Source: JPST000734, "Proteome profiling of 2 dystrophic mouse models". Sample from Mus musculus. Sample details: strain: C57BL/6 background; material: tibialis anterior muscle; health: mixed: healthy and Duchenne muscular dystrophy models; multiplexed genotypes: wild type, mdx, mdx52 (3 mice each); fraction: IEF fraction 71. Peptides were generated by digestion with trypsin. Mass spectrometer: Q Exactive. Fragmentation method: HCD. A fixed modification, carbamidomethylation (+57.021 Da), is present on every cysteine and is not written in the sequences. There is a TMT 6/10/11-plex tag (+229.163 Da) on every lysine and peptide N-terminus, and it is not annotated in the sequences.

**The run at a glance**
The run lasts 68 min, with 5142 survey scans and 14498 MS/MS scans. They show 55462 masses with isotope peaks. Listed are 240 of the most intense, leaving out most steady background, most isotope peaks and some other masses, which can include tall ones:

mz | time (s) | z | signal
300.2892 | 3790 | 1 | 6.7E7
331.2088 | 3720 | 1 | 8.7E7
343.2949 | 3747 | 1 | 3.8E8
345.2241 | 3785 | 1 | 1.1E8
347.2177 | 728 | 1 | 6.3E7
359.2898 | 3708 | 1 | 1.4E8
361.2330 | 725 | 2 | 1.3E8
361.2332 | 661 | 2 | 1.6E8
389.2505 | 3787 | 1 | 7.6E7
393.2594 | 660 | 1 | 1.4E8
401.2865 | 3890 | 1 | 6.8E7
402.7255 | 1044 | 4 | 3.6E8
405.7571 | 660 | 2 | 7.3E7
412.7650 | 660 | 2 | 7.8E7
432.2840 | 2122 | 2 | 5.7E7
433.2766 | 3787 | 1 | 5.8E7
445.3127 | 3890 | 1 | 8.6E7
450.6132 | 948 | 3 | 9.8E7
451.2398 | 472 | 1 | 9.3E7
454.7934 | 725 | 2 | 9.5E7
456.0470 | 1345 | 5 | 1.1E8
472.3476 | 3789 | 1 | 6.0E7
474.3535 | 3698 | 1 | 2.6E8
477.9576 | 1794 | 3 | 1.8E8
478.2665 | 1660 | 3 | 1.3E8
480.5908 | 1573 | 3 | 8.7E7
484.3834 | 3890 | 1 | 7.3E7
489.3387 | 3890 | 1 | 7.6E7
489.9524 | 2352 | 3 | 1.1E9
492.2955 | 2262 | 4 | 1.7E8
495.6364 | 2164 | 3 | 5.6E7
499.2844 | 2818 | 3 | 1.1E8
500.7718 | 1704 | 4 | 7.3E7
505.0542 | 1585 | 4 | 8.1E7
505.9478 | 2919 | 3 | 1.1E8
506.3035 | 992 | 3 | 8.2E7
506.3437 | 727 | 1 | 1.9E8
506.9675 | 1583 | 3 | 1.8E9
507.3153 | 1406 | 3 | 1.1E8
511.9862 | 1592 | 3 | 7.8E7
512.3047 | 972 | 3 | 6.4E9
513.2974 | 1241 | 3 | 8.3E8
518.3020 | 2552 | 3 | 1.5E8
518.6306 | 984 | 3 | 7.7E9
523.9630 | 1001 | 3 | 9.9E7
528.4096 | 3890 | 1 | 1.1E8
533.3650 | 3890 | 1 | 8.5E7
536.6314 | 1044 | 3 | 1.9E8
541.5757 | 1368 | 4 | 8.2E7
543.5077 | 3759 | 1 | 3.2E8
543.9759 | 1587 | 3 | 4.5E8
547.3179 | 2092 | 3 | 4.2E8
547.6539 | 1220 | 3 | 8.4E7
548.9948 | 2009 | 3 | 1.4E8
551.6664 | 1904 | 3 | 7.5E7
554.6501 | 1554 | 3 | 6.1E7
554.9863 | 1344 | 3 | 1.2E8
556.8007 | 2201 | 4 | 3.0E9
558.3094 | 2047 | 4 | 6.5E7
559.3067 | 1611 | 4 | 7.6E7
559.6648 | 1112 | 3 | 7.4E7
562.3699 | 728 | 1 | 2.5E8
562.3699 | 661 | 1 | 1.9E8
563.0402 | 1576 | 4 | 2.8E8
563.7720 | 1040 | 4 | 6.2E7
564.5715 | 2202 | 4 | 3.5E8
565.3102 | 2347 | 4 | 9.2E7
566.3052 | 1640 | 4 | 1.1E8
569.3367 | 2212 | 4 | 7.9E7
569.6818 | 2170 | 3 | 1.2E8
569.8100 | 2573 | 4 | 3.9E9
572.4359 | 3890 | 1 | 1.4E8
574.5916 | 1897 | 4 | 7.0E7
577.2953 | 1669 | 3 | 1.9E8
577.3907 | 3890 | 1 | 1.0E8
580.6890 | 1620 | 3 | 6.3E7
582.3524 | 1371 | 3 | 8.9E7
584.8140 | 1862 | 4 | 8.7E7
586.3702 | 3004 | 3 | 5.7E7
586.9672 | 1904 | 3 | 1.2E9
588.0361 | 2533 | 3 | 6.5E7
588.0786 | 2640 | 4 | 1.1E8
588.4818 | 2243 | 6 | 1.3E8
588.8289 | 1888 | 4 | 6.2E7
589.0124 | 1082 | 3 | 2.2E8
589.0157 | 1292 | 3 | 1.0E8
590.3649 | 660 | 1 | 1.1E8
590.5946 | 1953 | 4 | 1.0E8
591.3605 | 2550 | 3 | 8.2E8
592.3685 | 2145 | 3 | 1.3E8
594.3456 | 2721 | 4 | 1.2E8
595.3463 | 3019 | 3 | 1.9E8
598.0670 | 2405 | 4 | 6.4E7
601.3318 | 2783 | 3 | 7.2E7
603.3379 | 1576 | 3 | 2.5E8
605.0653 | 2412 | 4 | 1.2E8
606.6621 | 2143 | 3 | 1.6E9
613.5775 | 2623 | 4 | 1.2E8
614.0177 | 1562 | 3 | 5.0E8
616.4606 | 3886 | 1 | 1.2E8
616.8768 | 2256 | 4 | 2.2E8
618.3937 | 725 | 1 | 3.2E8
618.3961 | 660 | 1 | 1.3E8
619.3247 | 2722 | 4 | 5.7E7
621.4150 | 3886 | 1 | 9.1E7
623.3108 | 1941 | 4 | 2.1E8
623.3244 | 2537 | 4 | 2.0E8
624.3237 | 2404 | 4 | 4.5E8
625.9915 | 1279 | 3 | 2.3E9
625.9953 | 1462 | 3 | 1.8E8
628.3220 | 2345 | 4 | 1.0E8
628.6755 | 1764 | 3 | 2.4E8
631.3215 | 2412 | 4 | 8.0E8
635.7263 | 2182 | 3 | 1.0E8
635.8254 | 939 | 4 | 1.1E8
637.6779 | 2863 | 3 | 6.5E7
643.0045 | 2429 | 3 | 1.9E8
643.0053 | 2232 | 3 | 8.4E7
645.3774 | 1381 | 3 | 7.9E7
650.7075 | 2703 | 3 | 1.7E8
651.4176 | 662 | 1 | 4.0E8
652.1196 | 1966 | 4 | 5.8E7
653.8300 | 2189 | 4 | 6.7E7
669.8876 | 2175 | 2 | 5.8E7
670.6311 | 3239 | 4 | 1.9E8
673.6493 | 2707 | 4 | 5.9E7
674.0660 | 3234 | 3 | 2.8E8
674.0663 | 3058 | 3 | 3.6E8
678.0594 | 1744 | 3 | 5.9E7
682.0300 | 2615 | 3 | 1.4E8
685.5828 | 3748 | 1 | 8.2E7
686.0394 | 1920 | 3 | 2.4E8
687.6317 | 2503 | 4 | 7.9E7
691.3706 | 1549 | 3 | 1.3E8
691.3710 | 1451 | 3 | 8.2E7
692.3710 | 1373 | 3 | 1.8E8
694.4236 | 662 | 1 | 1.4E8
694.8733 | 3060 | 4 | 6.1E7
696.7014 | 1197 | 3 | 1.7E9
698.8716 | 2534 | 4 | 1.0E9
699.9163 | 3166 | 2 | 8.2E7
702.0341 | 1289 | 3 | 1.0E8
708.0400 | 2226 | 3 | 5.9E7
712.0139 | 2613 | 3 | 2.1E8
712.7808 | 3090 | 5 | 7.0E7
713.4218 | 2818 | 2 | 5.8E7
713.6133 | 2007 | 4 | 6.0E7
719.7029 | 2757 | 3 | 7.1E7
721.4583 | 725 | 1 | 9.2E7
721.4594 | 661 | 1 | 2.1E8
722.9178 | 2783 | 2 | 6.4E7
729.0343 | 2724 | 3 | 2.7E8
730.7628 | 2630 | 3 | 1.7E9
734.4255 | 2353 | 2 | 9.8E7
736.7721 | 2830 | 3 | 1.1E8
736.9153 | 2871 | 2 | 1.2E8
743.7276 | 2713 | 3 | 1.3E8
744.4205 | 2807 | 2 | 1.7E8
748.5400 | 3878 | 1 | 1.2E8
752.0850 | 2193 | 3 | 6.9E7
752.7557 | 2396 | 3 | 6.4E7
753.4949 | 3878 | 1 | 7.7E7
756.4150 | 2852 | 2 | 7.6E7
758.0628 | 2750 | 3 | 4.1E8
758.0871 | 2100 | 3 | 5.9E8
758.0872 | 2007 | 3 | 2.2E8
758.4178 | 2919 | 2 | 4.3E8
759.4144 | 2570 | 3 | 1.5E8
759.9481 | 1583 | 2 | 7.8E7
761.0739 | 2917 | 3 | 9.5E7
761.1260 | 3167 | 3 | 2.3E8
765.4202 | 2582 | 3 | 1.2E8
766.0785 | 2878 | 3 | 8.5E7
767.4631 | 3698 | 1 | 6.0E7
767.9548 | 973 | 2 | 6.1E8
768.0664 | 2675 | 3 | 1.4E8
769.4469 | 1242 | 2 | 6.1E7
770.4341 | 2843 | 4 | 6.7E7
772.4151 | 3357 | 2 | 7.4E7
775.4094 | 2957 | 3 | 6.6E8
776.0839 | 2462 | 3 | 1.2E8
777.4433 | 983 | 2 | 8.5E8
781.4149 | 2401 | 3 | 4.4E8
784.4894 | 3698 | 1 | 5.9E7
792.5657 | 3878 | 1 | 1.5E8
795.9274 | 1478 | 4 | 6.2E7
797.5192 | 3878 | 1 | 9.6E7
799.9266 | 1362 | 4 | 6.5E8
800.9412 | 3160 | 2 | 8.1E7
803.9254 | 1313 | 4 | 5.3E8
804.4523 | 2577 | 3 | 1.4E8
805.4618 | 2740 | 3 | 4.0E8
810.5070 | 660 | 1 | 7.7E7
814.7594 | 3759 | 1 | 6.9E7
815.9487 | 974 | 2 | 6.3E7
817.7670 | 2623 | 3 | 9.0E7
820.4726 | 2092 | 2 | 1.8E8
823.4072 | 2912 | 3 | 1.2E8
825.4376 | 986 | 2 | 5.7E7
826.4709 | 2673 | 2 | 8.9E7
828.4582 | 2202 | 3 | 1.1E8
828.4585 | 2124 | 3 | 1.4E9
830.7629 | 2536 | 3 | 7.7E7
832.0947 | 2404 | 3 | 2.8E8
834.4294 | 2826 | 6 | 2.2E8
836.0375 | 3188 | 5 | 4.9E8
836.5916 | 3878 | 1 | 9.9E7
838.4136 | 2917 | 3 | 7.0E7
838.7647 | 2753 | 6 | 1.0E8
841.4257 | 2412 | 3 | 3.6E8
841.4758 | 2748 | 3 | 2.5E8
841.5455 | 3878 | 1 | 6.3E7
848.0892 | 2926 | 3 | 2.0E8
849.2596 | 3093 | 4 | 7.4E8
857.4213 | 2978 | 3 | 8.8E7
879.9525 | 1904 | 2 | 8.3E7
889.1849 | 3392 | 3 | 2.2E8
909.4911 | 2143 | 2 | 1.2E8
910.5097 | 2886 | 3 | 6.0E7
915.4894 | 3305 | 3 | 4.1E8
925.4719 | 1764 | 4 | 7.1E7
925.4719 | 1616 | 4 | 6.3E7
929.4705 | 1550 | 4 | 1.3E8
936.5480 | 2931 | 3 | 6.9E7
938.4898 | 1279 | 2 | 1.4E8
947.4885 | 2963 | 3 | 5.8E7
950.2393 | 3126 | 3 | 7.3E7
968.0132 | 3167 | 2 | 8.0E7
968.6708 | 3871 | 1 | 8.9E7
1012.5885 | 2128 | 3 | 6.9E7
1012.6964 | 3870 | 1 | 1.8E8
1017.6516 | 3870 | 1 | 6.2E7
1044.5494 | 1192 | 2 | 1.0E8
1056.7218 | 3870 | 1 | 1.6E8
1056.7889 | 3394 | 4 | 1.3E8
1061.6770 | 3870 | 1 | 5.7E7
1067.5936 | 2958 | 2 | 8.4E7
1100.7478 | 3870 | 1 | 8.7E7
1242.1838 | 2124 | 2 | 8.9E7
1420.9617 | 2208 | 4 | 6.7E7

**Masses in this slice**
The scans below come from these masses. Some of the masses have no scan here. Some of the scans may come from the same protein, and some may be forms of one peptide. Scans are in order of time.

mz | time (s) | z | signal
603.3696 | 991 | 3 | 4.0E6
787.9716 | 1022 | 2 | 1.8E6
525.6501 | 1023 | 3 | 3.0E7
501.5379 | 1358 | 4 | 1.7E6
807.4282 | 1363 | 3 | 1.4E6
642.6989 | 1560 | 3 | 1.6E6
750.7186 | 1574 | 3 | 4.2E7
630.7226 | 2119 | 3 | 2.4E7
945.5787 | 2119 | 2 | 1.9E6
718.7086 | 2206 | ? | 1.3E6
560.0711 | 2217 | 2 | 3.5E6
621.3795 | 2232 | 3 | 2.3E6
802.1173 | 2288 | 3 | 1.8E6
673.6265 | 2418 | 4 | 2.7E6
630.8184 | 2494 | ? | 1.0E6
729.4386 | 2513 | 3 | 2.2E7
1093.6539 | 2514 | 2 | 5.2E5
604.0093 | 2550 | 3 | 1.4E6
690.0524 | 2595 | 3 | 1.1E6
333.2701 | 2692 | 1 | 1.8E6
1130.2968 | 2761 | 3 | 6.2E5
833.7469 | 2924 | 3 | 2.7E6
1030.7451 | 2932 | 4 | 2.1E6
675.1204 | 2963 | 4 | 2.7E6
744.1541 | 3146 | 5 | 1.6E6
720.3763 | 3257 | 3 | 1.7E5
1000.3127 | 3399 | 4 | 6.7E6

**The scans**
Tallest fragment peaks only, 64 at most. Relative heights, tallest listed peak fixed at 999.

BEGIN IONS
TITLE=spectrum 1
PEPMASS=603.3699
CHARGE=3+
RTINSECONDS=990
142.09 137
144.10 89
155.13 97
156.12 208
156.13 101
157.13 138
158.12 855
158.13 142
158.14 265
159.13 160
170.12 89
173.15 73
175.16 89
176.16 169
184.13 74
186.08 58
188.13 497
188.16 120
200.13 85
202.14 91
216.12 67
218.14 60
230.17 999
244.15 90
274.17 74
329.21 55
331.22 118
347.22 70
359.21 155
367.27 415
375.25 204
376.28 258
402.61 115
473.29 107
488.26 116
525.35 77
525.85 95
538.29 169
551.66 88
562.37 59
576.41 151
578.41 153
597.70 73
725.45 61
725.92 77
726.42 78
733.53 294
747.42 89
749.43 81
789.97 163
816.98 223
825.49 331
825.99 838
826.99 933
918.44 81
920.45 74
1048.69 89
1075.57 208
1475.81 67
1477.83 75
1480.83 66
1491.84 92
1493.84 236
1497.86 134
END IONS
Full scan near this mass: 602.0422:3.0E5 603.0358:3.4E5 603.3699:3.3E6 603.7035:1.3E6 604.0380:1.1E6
Likeliest peptide: EEDKDKK
Conf.: 80%
From: 26S proteasome non-ATPase regulatory subunit 2 (Psmd2, Q8VDM4), if the peptide is right
Labelled peaks:
- 230.17: tag ion
- 331.22: a1
- 359.21: b1
- 367.27: y2^2
- 376.28: y1
- 402.61: y4^3
- 488.26: b2
- 538.29: b5^2
- 597.70: parent-NH3^3
- 725.45: y6^2
- 733.53: y2
- 1075.57: b5

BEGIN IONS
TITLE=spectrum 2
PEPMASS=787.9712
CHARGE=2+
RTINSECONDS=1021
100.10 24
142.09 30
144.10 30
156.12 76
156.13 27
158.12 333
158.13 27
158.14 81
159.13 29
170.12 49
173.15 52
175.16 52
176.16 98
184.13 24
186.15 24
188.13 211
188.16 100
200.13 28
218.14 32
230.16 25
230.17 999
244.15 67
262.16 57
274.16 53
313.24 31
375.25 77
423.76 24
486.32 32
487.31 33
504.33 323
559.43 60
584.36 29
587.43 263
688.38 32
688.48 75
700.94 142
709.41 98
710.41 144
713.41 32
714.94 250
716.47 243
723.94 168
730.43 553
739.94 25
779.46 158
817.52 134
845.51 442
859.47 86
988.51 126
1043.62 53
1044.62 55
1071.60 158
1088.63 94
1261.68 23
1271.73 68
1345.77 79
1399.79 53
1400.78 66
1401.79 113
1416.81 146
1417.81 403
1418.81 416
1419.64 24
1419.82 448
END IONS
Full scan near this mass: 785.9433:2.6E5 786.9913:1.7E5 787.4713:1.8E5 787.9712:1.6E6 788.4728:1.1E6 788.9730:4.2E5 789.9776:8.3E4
Likeliest peptide: KEEPEKQ
Conf.: 95%
From: Iron-sulfur cluster assembly enzyme ISCU (Iscu, Q9D7P6)
Labelled peaks:
- 230.17: tag ion
- 486.32: y2-H2O
- 487.31: y2-NH3
- 504.33: y2
- 559.43: a1
- 584.36: int. PEK
- 587.43: b1
- 688.48: a2
- 713.41: y4-NH3
- 714.94: b6^2
- 716.47: b2
- 730.43: y4
- 779.46: parent-NH3^2
- 817.52: a3
- 845.51: b3
- 859.47: y5
- 988.51: y6
- 1043.62: a5
- 1044.62: a5 iso1
- 1071.60: b5

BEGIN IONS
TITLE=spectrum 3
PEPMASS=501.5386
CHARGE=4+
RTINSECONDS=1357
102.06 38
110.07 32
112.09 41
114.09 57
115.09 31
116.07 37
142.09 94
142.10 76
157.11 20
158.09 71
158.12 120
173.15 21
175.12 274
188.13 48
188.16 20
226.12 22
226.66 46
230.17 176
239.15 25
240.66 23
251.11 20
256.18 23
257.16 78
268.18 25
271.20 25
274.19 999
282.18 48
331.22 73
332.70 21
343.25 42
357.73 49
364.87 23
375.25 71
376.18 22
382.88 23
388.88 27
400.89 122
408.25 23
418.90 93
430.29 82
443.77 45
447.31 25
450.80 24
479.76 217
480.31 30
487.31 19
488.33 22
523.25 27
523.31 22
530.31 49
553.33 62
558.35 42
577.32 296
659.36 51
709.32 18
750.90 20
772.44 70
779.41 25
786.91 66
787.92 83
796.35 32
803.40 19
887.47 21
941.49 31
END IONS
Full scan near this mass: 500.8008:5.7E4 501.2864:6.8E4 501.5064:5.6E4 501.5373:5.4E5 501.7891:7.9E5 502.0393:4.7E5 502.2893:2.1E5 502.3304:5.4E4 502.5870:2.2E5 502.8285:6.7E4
Likeliest peptide: TVQREDIEKGDVR
Conf.: 99%
From: Xin actin-binding repeat-containing protein 2 (Xirp2, Q4U4S6)
Labelled peaks:
- 102.06: E immonium
- 112.09: R-NH3 immonium
- 157.11: y1-H2O
- 158.09: y1-NH3
- 175.12: y1
- 230.17: tag ion
- 256.18: y2-H2O
- 257.16: y2-NH3
- 274.19: y2
- 331.22: b1
- 357.73: b4^2
- 430.29: b2
- 479.76: b6^2
- 487.31: int. EK
- 523.31: y7^2
- 530.31: int. KGD
- 558.35: b3
- 577.32: b11^3
- 659.36: int. EKGD
- 941.49: b6-NH3

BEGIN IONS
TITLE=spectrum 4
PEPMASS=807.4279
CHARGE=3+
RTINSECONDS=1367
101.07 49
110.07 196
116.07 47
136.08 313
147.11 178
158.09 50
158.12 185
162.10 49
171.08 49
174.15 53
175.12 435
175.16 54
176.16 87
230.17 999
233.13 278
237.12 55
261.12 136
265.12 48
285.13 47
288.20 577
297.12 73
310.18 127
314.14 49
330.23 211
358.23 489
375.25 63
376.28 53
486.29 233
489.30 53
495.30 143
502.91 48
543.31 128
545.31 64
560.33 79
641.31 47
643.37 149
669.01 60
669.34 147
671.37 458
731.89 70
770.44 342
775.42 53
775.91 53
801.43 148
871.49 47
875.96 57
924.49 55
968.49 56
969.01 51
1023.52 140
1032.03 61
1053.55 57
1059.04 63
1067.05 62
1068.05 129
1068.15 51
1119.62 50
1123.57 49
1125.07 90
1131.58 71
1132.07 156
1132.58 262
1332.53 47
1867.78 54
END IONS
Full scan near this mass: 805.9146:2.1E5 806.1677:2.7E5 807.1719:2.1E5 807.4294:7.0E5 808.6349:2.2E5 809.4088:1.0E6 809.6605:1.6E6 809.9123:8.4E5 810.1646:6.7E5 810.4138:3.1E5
Likeliest peptide: QQGQVTSNTEESKQELR
Conf.: 99%
From: Xin actin-binding repeat-containing protein 2 (Xirp2, Q4U4S6)
Labelled peaks:
- 101.07: Q immonium
- 158.09: y1-NH3
- 175.12: y1
- 230.17: tag ion
- 288.20: y2
- 314.14: int. QGQ
- 330.23: a1
- 358.23: b1
- 486.29: b2
- 495.30: y6^2
- 543.31: b3
- 545.31: y4
- 643.37: a4
- 671.37: b4
- 731.89: y10^2
- 770.44: b5
- 801.43: parent-H2O^3
- 871.49: b6
- 1023.52: y16-NH3^2
- 1032.03: y16^2
- 1067.05: b15^2

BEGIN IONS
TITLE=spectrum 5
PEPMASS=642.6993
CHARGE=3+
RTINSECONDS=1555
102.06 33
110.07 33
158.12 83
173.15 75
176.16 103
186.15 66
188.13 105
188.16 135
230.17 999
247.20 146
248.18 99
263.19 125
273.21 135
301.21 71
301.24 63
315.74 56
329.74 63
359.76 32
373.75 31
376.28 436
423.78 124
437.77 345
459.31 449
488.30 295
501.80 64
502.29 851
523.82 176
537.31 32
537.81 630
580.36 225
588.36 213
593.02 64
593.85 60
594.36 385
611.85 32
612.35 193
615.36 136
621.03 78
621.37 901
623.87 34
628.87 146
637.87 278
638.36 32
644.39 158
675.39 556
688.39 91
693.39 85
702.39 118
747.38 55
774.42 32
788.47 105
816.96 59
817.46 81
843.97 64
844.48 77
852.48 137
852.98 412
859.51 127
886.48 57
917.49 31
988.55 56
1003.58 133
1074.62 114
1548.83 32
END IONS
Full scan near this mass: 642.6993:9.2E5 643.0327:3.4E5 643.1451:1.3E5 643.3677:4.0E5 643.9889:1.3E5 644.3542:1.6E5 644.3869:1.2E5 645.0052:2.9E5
Likeliest peptide: AKSEEALSEM[Oxidation]K
Conf.: 99%
From: Ankycorbin (Rai14, Q9EP71)
Labelled peaks:
- 102.06: E immonium
- 230.17: tag ion
- 273.21: a1
- 301.21: b1
- 329.74: b2^2
- 376.28: y1
- 437.77: b4^2
- 459.31: y2-CH4SO
- 502.29: b5^2
- 537.81: b6^2
- 588.36: y3-CH4SO
- 594.36: b7^2
- 621.37: parent-CH4SO^3
- 628.87: b8-H2O^2
- 637.87: b8^2
- 675.39: y4-CH4SO
- 693.39: b9-H2O^2
- 702.39: b9^2
- 788.47: y5-CH4SO
- 852.48: y5
- 859.51: y6-CH4SO
- 988.55: y7-CH4SO
- 1003.58: b5
- 1074.62: b6

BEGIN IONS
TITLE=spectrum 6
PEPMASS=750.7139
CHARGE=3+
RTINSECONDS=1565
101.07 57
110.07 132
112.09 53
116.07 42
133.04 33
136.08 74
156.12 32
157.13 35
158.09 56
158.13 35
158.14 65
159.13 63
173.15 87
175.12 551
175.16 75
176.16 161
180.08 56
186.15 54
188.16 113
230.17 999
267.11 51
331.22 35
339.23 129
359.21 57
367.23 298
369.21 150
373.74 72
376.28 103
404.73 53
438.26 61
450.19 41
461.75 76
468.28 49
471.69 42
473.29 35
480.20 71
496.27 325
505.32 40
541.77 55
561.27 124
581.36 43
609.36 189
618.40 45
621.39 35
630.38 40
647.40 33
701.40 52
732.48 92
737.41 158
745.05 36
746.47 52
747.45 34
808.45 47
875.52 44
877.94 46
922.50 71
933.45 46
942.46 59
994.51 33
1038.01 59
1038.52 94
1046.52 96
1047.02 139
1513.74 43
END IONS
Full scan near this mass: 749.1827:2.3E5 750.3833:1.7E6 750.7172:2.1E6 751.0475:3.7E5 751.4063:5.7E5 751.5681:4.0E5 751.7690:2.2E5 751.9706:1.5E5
Likeliest peptide: unknown

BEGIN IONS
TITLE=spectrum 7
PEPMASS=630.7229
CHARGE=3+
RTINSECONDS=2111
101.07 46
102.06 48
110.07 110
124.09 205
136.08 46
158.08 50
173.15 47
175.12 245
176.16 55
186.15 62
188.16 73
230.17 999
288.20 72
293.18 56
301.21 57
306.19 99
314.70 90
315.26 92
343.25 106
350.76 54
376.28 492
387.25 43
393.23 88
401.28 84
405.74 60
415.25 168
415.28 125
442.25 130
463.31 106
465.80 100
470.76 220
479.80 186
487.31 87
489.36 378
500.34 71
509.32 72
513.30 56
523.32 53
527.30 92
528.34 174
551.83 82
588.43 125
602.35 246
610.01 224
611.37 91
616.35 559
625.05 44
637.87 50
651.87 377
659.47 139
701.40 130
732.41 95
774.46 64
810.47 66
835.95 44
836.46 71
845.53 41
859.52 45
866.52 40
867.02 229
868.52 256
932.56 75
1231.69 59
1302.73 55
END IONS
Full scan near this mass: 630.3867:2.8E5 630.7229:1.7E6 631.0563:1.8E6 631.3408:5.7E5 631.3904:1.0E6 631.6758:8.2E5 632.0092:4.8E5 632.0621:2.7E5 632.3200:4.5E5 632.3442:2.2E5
Likeliest peptide: IKEESGEAVLK
Conf.: 99%
From: Xin actin-binding repeat-containing protein 2 (Xirp2, Q4U4S6)
Labelled peaks:
- 102.06: E immonium
- 230.17: tag ion
- 315.26: a1
- 343.25: b1
- 350.76: b2^2
- 376.28: y1
- 415.28: b3^2
- 479.80: b4^2
- 489.36: y2
- 523.32: b5^2
- 551.83: b6^2
- 588.43: y3
- 616.35: b7^2
- 625.05: parent-NH3^3
- 651.87: b8^2
- 659.47: y4
- 701.40: b9^2
- 774.46: y10^2
- 845.53: y6
- 932.56: y7
- 1231.69: b7
- 1302.73: b8

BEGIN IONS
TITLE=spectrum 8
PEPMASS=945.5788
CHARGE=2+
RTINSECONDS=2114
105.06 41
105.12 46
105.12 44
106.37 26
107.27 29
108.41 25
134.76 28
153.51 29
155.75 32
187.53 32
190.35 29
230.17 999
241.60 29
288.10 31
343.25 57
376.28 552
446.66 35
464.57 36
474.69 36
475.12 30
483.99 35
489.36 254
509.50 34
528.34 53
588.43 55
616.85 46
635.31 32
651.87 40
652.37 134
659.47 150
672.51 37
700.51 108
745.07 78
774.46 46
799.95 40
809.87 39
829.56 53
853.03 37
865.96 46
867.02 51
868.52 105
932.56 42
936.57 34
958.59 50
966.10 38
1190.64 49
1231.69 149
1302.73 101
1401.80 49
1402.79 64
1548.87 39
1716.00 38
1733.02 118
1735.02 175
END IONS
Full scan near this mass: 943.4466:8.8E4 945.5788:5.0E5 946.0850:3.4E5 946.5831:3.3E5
Same neutral mass as scan 7, at another charge and at about the same time. The peaks in common include that scan's b8, b8^2, y1, y2, y3, y4, y7 and y10^2.
Likeliest peptide: IKEESGEAVLK
Conf.: 99%
From: Xin actin-binding repeat-containing protein 2 (Xirp2, Q4U4S6)
Labelled peaks:
- 230.17: tag ion
- 343.25: b1
- 376.28: y1
- 489.36: y2
- 588.43: y3
- 651.87: b8^2
- 659.47: y4
- 672.51: a2
- 700.51: b2
- 774.46: y10^2
- 829.56: b3
- 932.56: y7
- 936.57: parent-H2O^2
- 958.59: b4
- 1190.64: y9
- 1231.69: b7
- 1302.73: b8
- 1401.80: b9

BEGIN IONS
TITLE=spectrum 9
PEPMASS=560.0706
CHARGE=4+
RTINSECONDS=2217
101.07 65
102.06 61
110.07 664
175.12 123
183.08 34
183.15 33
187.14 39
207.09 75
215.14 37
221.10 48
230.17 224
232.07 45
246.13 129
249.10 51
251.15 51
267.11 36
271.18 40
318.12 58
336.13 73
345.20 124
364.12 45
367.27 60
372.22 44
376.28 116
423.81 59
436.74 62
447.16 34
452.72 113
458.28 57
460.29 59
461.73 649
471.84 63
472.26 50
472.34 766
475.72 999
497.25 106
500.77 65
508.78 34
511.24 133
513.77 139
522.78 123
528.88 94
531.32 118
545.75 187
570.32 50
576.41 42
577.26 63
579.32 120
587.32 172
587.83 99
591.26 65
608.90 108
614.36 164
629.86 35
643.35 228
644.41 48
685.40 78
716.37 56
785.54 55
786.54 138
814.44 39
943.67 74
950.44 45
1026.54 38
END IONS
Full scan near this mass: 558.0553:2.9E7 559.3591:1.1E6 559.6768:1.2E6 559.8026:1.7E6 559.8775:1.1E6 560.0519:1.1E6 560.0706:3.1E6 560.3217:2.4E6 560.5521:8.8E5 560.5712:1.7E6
Likeliest peptide: DLEED[Dehydrated]HACIPIKK
Conf.: 85%
From: Elongation factor 2 (Eef2, P58252)
Labelled peaks:
- 102.06: E immonium
- 110.07: H immonium
- 230.17: tag ion
- 232.07: int. AC
- 345.20: b1
- 364.12: int. ED[Dehydrated]H
- 367.27: y2^2
- 376.28: y1
- 423.81: y3^2
- 458.28: b2
- 472.34: y4^2
- 475.72: b6^2
- 511.24: b7^2
- 528.88: y5^2
- 587.32: b3
- 591.26: b8^2
- 608.90: y6^2
- 644.41: y7^2
- 716.37: b4
- 943.67: y4
- 950.44: b6

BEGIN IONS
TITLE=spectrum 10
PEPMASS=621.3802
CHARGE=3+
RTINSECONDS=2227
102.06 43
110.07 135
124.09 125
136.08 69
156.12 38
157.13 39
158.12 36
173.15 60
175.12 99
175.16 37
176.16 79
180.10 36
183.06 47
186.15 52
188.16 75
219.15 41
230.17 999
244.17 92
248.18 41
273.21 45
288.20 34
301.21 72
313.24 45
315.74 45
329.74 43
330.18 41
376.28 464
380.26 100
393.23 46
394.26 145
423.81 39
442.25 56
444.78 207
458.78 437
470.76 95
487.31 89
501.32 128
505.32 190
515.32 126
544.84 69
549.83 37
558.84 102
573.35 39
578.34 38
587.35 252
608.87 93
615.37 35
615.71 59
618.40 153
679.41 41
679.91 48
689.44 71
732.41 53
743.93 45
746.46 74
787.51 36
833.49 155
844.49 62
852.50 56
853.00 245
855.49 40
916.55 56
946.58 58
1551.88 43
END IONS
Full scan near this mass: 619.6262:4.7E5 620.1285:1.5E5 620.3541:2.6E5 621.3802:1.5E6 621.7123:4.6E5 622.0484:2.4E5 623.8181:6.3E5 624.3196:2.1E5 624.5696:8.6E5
Likeliest peptide: AKEELSGALEK
Conf.: 99%
From: TATA element modulatory factor (Tmf1, B9EKI3)
Labelled peaks:
- 102.06: E immonium
- 230.17: tag ion
- 273.21: a1
- 301.21: b1
- 329.74: b2^2
- 376.28: y1
- 394.26: b3^2
- 458.78: b4^2
- 487.31: y2-H2O
- 505.32: y2
- 515.32: b5^2
- 549.83: b6-H2O^2
- 558.84: b6^2
- 578.34: b7-H2O^2
- 587.35: b7^2
- 615.37: parent-H2O^3
- 615.71: parent-NH3^3
- 618.40: y3
- 679.41: b9^2
- 679.91: b9^2 iso1
- 689.44: y4
- 743.93: b10^2
- 746.46: y5
- 787.51: b3
- 833.49: y6
- 916.55: b4
- 946.58: y7

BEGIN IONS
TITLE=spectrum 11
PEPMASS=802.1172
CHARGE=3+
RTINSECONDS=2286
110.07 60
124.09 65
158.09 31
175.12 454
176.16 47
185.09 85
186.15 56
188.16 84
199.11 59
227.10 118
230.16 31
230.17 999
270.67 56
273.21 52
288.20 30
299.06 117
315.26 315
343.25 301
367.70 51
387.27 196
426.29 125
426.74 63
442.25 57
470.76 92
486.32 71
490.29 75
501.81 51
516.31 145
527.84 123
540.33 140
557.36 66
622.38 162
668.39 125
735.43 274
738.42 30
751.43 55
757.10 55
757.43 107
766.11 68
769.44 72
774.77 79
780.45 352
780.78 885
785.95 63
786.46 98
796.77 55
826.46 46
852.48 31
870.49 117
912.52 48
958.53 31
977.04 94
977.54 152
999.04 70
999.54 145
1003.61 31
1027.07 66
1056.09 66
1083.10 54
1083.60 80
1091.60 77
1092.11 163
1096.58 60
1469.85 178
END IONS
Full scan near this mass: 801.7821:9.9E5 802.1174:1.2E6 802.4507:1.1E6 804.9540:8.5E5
Likeliest peptide: LM[Oxidation]NQTTPEIQKEEVIR via the M+1 peak
Conf.: 99%
From: Xin actin-binding repeat-containing protein 2 (Xirp2, Q4U4S6)
Labelled peaks:
- 158.09: y1-NH3
- 175.12: y1
- 230.17: tag ion
- 288.20: y2
- 315.26: a1
- 343.25: b1
- 387.27: y3
- 426.29: b2-CH4SO
- 490.29: b2
- 501.81: y6^2
- 516.31: y4
- 540.33: b3-CH4SO
- 622.38: y8^2
- 668.39: b4-CH4SO
- 735.43: y10^2
- 769.44: b5-CH4SO
- 780.45: parent-CH4SO^3
- 780.78: parent-CH4SO^3 iso1
- 785.95: y11^2
- 786.46: y11^2 iso1
- 870.49: b6-CH4SO
- 1096.58: b8-CH4SO
- 1469.85: y10

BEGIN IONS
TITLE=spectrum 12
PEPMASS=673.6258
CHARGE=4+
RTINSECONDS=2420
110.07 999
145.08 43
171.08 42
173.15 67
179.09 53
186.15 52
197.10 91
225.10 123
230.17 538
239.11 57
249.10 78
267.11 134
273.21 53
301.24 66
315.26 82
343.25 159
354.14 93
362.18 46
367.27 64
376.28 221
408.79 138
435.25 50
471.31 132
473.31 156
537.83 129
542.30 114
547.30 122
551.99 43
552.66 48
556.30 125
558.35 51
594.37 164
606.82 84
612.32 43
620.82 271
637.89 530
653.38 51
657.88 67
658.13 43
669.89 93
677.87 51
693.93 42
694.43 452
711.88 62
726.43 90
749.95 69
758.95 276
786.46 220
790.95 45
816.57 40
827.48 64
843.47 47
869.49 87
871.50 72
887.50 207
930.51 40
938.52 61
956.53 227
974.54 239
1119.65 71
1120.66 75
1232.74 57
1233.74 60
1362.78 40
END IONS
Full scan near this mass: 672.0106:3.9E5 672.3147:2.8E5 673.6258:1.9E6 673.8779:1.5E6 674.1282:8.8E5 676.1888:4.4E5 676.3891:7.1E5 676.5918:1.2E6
Likeliest peptide: IQSDLTSHEISLEEM[Oxidation]KK
Conf.: 99%
From: Dystrophin (Dmd, P11531)
Labelled peaks:
- 110.07: H immonium
- 197.10: int. SH-CO
- 225.10: int. SH
- 230.17: tag ion
- 239.11: int. HE-CO
- 249.10: int. HE-H2O
- 267.11: int. HE
- 315.26: a1
- 343.25: b1
- 354.14: int. SHE
- 367.27: y2^2
- 376.28: y1
- 471.31: b2
- 547.30: b8-H2O^2
- 556.30: b8^2
- 558.35: b3
- 620.82: b9^2
- 637.89: y7-CH4SO^2
- 669.89: y7^2
- 694.43: y8-CH4SO^2
- 711.88: b11-H2O^2
- 726.43: y8^2
- 758.95: y9-CH4SO^2
- 786.46: b5
- 790.95: y9^2
- 816.57: y3-CH4SO
- 869.49: b6-H2O
- 887.50: b6
- 956.53: b7-H2O
- 974.54: b7
- 1233.74: y6-H2O

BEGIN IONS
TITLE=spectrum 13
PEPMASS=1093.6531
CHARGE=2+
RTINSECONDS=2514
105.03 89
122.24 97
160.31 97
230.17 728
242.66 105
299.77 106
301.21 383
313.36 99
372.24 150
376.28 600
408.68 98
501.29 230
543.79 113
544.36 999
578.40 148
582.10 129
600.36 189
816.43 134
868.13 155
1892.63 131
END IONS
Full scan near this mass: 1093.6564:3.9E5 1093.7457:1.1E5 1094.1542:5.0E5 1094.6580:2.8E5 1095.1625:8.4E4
Likeliest peptide: AAEVESVKEQLPAK
Conf.: 99%
From: Microtubule-associated protein 4 (Map4, P27546)
Labelled peaks:
- 230.17: tag ion
- 301.21: b1
- 372.24: b2
- 376.28: y1
- 501.29: b3
- 544.36: y3
- 600.36: b4
- 816.43: b6

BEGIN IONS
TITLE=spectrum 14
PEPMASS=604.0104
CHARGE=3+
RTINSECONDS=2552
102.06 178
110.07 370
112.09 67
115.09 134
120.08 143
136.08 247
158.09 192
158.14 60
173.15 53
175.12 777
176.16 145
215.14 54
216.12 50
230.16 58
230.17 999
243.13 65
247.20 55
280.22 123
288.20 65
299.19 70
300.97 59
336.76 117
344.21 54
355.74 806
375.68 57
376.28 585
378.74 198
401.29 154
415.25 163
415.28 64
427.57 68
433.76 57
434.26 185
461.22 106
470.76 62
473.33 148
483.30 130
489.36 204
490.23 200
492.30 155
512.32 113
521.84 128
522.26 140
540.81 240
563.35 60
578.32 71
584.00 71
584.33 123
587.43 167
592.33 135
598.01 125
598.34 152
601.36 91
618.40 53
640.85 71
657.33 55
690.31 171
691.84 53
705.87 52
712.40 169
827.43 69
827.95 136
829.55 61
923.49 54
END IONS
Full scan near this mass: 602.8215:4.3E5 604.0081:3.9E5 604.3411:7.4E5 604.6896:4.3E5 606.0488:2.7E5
Likeliest peptide: KLEVNEAELLR with a calcium ion in place of two protons (+37.947 Da); the site is not settled
Conf.: 90%
From: Caveolae-associated protein 1 (Cavin1, O54724)
Labelled peaks:
- 102.06: E immonium
- 112.09: R-NH3 immonium
- 158.09: y1-NH3
- 175.12: y1
- 230.17: tag ion
- 288.20: y2
- 375.68: y6-H2O^2
- 401.29: y3
- 415.28: b3^2
- 512.32: y4-H2O
- 521.84: b5^2
- 584.33: y5-NH3
- 587.43: b1
- 598.01: parent-H2O^3
- 598.34: parent-NH3^3
- 601.36: y5
- 640.85: b7^2
- 829.55: b3

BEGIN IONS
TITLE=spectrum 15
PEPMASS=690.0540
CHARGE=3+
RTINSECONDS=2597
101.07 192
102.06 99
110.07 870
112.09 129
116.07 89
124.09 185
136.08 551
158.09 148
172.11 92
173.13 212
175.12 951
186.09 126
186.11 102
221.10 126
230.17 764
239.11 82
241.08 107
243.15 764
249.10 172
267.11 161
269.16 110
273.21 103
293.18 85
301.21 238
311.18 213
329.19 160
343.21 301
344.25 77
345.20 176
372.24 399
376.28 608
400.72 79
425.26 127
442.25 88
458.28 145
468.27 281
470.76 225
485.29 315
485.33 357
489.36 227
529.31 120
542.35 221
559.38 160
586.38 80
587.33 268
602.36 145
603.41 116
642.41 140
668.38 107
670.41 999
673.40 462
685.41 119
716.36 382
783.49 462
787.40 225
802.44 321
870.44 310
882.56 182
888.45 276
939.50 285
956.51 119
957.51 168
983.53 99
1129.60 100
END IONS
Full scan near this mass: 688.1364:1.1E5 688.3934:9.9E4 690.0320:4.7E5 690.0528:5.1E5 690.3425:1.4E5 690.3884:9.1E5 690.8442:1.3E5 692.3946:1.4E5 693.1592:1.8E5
Likeliest peptide: AAIGQLVQEEDSIPGRR
Conf.: 98%
From: Fibronectin type III domain-containing protein 1 (Fndc1, A0A6I8MWX0)
Labelled peaks:
- 101.07: Q immonium
- 102.06: E immonium
- 112.09: R-NH3 immonium
- 158.09: y1-NH3
- 175.12: y1
- 186.11: y3-NH3^2
- 230.17: tag ion
- 243.15: y4^2
- 273.21: a1
- 301.21: b1
- 311.18: int. PGR
- 343.21: y6^2
- 344.25: a2
- 372.24: b2
- 400.72: y7^2
- 468.27: y4-NH3
- 485.29: y4
- 485.33: b3
- 542.35: b4
- 642.41: a5
- 668.38: y6-NH3
- 670.41: b5
- 685.41: y6
- 783.49: b6
- 882.56: b7

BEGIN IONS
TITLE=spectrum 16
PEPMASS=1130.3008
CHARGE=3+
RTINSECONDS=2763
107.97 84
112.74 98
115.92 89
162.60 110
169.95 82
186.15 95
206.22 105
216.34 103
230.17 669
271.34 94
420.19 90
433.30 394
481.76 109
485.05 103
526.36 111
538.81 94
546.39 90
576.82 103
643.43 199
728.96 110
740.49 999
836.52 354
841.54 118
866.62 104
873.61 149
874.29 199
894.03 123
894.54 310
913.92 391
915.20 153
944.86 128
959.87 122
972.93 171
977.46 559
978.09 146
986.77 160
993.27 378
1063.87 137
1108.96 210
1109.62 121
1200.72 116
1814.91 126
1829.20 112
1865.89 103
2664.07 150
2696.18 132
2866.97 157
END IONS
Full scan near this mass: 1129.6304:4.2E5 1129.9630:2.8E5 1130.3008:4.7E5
Likeliest peptide: LKEIEKQDDM[Oxidation]TSFYNTPPLGK via the M+2 peak
Conf.: 90%
From: Phosphorylase b kinase regulatory subunit beta (Phkb, Q7TSH2)
Labelled peaks:
- 230.17: tag ion
- 433.30: y2
- 546.39: y3
- 643.43: y4
- 740.49: y5
- 836.52: b8^2
- 841.54: y6
- 894.03: b9^2
- 894.54: b9^2 iso1

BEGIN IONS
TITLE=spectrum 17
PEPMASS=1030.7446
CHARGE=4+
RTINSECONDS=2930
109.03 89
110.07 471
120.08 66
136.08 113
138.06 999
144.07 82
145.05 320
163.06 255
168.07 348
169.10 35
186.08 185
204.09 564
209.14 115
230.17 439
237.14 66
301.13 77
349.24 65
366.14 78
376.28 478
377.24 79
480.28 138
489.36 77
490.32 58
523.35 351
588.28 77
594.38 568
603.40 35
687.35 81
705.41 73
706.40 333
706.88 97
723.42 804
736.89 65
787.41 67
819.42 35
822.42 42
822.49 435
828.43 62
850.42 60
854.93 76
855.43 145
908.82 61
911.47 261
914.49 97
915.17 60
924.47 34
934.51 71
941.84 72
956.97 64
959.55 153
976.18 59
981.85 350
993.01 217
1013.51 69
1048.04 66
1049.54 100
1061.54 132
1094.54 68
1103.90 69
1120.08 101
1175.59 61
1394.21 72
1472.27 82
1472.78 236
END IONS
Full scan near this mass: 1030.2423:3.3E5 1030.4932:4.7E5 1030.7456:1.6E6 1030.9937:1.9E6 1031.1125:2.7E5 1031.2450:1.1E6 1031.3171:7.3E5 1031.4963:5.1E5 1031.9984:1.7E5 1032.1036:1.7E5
Likeliest peptide: FLTDVERN[Glycan:HexNAc2Hex6]ETALYHVEAFK via the M+1 peak
Conf.: 90%
From: Multiple inositol polyphosphate phosphatase 1 (Minpp1, Q9Z2L6)
Labelled peaks:
- 110.07: H immonium
- 120.08: F immonium
- 136.08: Y immonium
- 138.06: HexNAc fragment oxonium
- 144.07: HexNAc fragment oxonium
- 168.07: HexNAc-2H2O oxonium
- 186.08: HexNAc-H2O oxonium
- 204.09: HexNAc oxonium
- 209.14: int. HV-CO
- 230.17: tag ion
- 237.14: int. HV
- 301.13: int. YH
- 349.24: a1
- 366.14: HexHexNAc oxonium
- 376.28: y1
- 377.24: b1
- 480.28: y6^2
- 490.32: b2
- 523.35: y2
- 594.38: y3
- 705.41: y4-H2O
- 706.40: b4
- 723.42: y4
- 787.41: Y2^4
- 822.49: y5
- 934.51: b6
- 959.55: y6
- 981.85: Y1^3
- 1049.54: Y2^3
- 1472.27: Y1^2
- 1472.78: Y1^2 iso1

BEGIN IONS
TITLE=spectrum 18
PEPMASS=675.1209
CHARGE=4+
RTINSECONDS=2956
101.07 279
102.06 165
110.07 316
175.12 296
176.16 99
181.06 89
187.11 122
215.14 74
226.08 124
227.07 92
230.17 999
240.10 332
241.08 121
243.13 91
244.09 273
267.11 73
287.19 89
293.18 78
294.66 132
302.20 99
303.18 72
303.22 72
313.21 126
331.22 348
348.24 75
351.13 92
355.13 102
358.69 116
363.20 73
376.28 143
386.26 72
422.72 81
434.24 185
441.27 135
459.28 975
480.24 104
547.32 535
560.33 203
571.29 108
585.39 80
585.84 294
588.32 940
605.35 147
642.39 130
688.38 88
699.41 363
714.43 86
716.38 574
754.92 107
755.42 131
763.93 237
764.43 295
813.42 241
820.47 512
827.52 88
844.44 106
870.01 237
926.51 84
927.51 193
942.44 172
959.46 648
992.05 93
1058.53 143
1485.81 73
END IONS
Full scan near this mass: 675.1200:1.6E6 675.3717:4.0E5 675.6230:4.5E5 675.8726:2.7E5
Likeliest peptide: TQEQQDVLENLKHELATSR
Conf.: 99%
From: Huntingtin-interacting protein 1 (Hip1, Q8VD75)
Labelled peaks:
- 101.07: Q immonium
- 102.06: E immonium
- 110.07: H immonium
- 175.12: y1
- 215.14: int. LE-CO
- 230.17: tag ion
- 243.13: int. LE
- 244.09: int. QD
- 267.11: int. HE
- 303.22: a1
- 331.22: b1
- 363.20: y3
- 434.24: y4
- 441.27: b2-H2O
- 459.28: b2
- 547.32: y5
- 560.33: a3
- 571.29: b3-NH3
- 585.39: int. NLK
- 585.84: y8^2
- 588.32: b3
- 642.39: y9^2
- 688.38: a4
- 699.41: y10^2
- 714.43: int. ENLK
- 716.38: b4
- 754.92: y11-H2O^2
- 755.42: b15^3
- 763.93: y11^2
- 764.43: y11^2 iso1
- 813.42: y7
- 820.47: y12^2
- 844.44: b5
- 870.01: y13^2
- 927.51: y14^2
- 942.44: b6-NH3
- 959.46: b6
- 1058.53: b7

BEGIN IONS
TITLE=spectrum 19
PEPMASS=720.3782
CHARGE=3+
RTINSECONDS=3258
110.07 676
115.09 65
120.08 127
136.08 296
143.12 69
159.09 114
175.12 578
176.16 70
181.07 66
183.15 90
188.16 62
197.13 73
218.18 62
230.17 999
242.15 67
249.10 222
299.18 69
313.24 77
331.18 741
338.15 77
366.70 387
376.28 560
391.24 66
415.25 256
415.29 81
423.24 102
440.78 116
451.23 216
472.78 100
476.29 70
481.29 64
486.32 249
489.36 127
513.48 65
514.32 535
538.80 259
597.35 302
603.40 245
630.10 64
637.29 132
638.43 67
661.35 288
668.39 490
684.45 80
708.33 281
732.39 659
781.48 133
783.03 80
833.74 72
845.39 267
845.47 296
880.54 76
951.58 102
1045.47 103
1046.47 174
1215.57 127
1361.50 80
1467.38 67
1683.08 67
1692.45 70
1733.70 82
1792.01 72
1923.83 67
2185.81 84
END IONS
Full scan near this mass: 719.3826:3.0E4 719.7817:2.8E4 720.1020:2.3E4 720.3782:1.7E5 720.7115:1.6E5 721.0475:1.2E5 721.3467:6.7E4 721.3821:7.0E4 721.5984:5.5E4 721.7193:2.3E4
Likeliest peptide: ANVM[Oxidation]ALVAVAEHAGEFER
Conf.: 99%
From: Putative deoxyribonuclease TATDN3 (Tatdn3, Q3U1C6)
Labelled peaks:
- 110.07: H immonium
- 120.08: F immonium
- 175.12: y1
- 230.17: tag ion
- 242.15: int. AVA
- 338.15: int. AEH
- 415.25: b2
- 451.23: y3
- 486.32: a3
- 514.32: b3
- 597.35: b4-CH4SO
- 637.29: y5
- 661.35: b4
- 668.39: b5-CH4SO
- 708.33: y6
- 732.39: b5
- 781.48: b6-CH4SO
- 845.39: y7
- 845.47: b6
- 880.54: b7-CH4SO
- 951.58: b8-CH4SO
- 1045.47: y9
- 1215.57: y11

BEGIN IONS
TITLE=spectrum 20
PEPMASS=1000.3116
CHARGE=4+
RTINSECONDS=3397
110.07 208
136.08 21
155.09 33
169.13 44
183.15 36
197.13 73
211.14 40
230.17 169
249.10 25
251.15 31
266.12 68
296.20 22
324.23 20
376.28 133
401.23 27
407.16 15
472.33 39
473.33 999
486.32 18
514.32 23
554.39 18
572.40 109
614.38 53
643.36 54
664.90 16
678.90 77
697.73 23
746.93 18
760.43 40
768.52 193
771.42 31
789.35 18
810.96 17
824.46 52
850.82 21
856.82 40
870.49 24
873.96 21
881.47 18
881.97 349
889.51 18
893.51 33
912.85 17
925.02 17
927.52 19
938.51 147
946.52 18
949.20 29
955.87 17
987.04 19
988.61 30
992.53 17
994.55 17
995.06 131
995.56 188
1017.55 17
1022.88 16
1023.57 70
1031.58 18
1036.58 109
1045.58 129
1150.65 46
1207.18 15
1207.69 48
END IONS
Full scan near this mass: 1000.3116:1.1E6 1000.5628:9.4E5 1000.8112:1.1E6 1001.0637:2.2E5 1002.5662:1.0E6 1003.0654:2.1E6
Likeliest peptide: GNLEQVKEYQDLLTPLLHQTTEGYPVVPK via the M+1 peak
Conf.: 95%
From: Phosphorylase b kinase regulatory subunit beta (Phkb, Q7TSH2)
Labelled peaks:
- 110.07: H immonium
- 136.08: Y immonium
- 169.13: int. PV-CO
- 183.15: int. PL-CO
- 197.13: int. PV
- 211.14: int. PL
- 230.17: tag ion
- 251.15: int. LH
- 266.12: int. HQ
- 296.20: int. PVV
- 324.23: int. PLL
- 376.28: y1
- 401.23: b2
- 407.16: int. YQD
- 473.33: y2
- 486.32: a3
- 514.32: b3
- 554.39: y3-H2O
- 572.40: y3
- 614.38: b7^2
- 643.36: b4
- 678.90: b8^2
- 760.43: b9^2
- 768.52: y5
- 771.42: b5
- 824.46: b10^2
- 850.82: b18^3
- 870.49: b6
- 881.97: b11^2
- 893.51: b19^3
- 938.51: b12^2
- 988.61: y7
- 995.06: b13^2
- 995.56: parent-H2O^4
- 1022.88: b23^3
- 1036.58: b14-H2O^2
- 1045.58: b14^2
- 1150.65: b16^2
- 1207.18: b17^2
- 1207.69: b17^2 iso1

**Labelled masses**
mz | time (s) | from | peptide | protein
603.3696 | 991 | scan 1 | EEDKDKK (uncertain) | Psmd2, if the peptide is right
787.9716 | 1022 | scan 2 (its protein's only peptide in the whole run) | KEEPEKQ | Iscu (rests on one peptide)
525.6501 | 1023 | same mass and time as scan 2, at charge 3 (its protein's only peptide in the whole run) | KEEPEKQ | Iscu (rests on one peptide)
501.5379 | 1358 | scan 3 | TVQREDIEKGDVR | Xirp2
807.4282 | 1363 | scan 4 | QQGQVTSNTEESKQELR | Xirp2
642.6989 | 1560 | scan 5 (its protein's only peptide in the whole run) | AKSEEALSEM[Oxidation]K | Rai14 (rests on one peptide)
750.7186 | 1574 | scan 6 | unassigned | -
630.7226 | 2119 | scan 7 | IKEESGEAVLK | Xirp2
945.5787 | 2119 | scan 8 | IKEESGEAVLK | Xirp2
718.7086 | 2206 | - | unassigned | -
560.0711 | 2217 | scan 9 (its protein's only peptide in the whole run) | DLEED[Dehydrated]HACIPIKK | Eef2 (rests on one peptide)
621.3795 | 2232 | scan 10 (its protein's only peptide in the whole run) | AKEELSGALEK | Tmf1 (rests on one peptide)
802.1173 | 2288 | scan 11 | LM[Oxidation]NQTTPEIQKEEVIR via the M+1 peak | Xirp2
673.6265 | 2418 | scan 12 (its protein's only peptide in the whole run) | IQSDLTSHEISLEEM[Oxidation]KK | Dmd (rests on one peptide)
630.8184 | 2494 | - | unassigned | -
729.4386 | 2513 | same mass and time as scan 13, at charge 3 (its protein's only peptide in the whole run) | AAEVESVKEQLPAK | Map4 (rests on one peptide)
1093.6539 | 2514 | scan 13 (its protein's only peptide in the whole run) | AAEVESVKEQLPAK | Map4 (rests on one peptide)
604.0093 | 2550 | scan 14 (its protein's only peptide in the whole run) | KLEVNEAELLR with a calcium ion in place of two protons (+37.947 Da); the site is not settled | Cavin1 (rests on one peptide)
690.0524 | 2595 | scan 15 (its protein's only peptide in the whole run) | AAIGQLVQEEDSIPGRR | Fndc1 (rests on one peptide)
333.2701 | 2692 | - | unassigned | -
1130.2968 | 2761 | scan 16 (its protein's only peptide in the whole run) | LKEIEKQDDM[Oxidation]TSFYNTPPLGK via the M+2 peak | Phkb (rests on one peptide)
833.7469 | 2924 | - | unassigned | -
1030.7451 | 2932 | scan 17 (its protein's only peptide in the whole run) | FLTDVERN[Glycan:HexNAc2Hex6]ETALYHVEAFK via the M+1 peak | Minpp1 (rests on one peptide)
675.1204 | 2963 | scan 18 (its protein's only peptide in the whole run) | TQEQQDVLENLKHELATSR | Hip1 (rests on one peptide)
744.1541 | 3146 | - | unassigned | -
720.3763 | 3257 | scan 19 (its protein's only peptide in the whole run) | ANVM[Oxidation]ALVAVAEHAGEFER | Tatdn3 (rests on one peptide)
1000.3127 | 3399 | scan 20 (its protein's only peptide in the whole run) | GNLEQVKEYQDLLTPLLHQTTEGYPVVPK via the M+1 peak | Phkb (rests on one peptide)

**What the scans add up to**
- Scans 3, 4, 7, 8 and 11: 4 peptides of Xin actin-binding repeat-containing protein 2 (Xirp2, Q4U4S6). These scans cover residues 527-539, 591-601, 1358-1373 and 2645-2661 of its 3784 residues.
- Scans 16 and 20: 2 peptides of Phosphorylase b kinase regulatory subunit beta (Phkb, Q7TSH2). These scans cover residues 372-400 and 1034-1054 of its 1085 residues.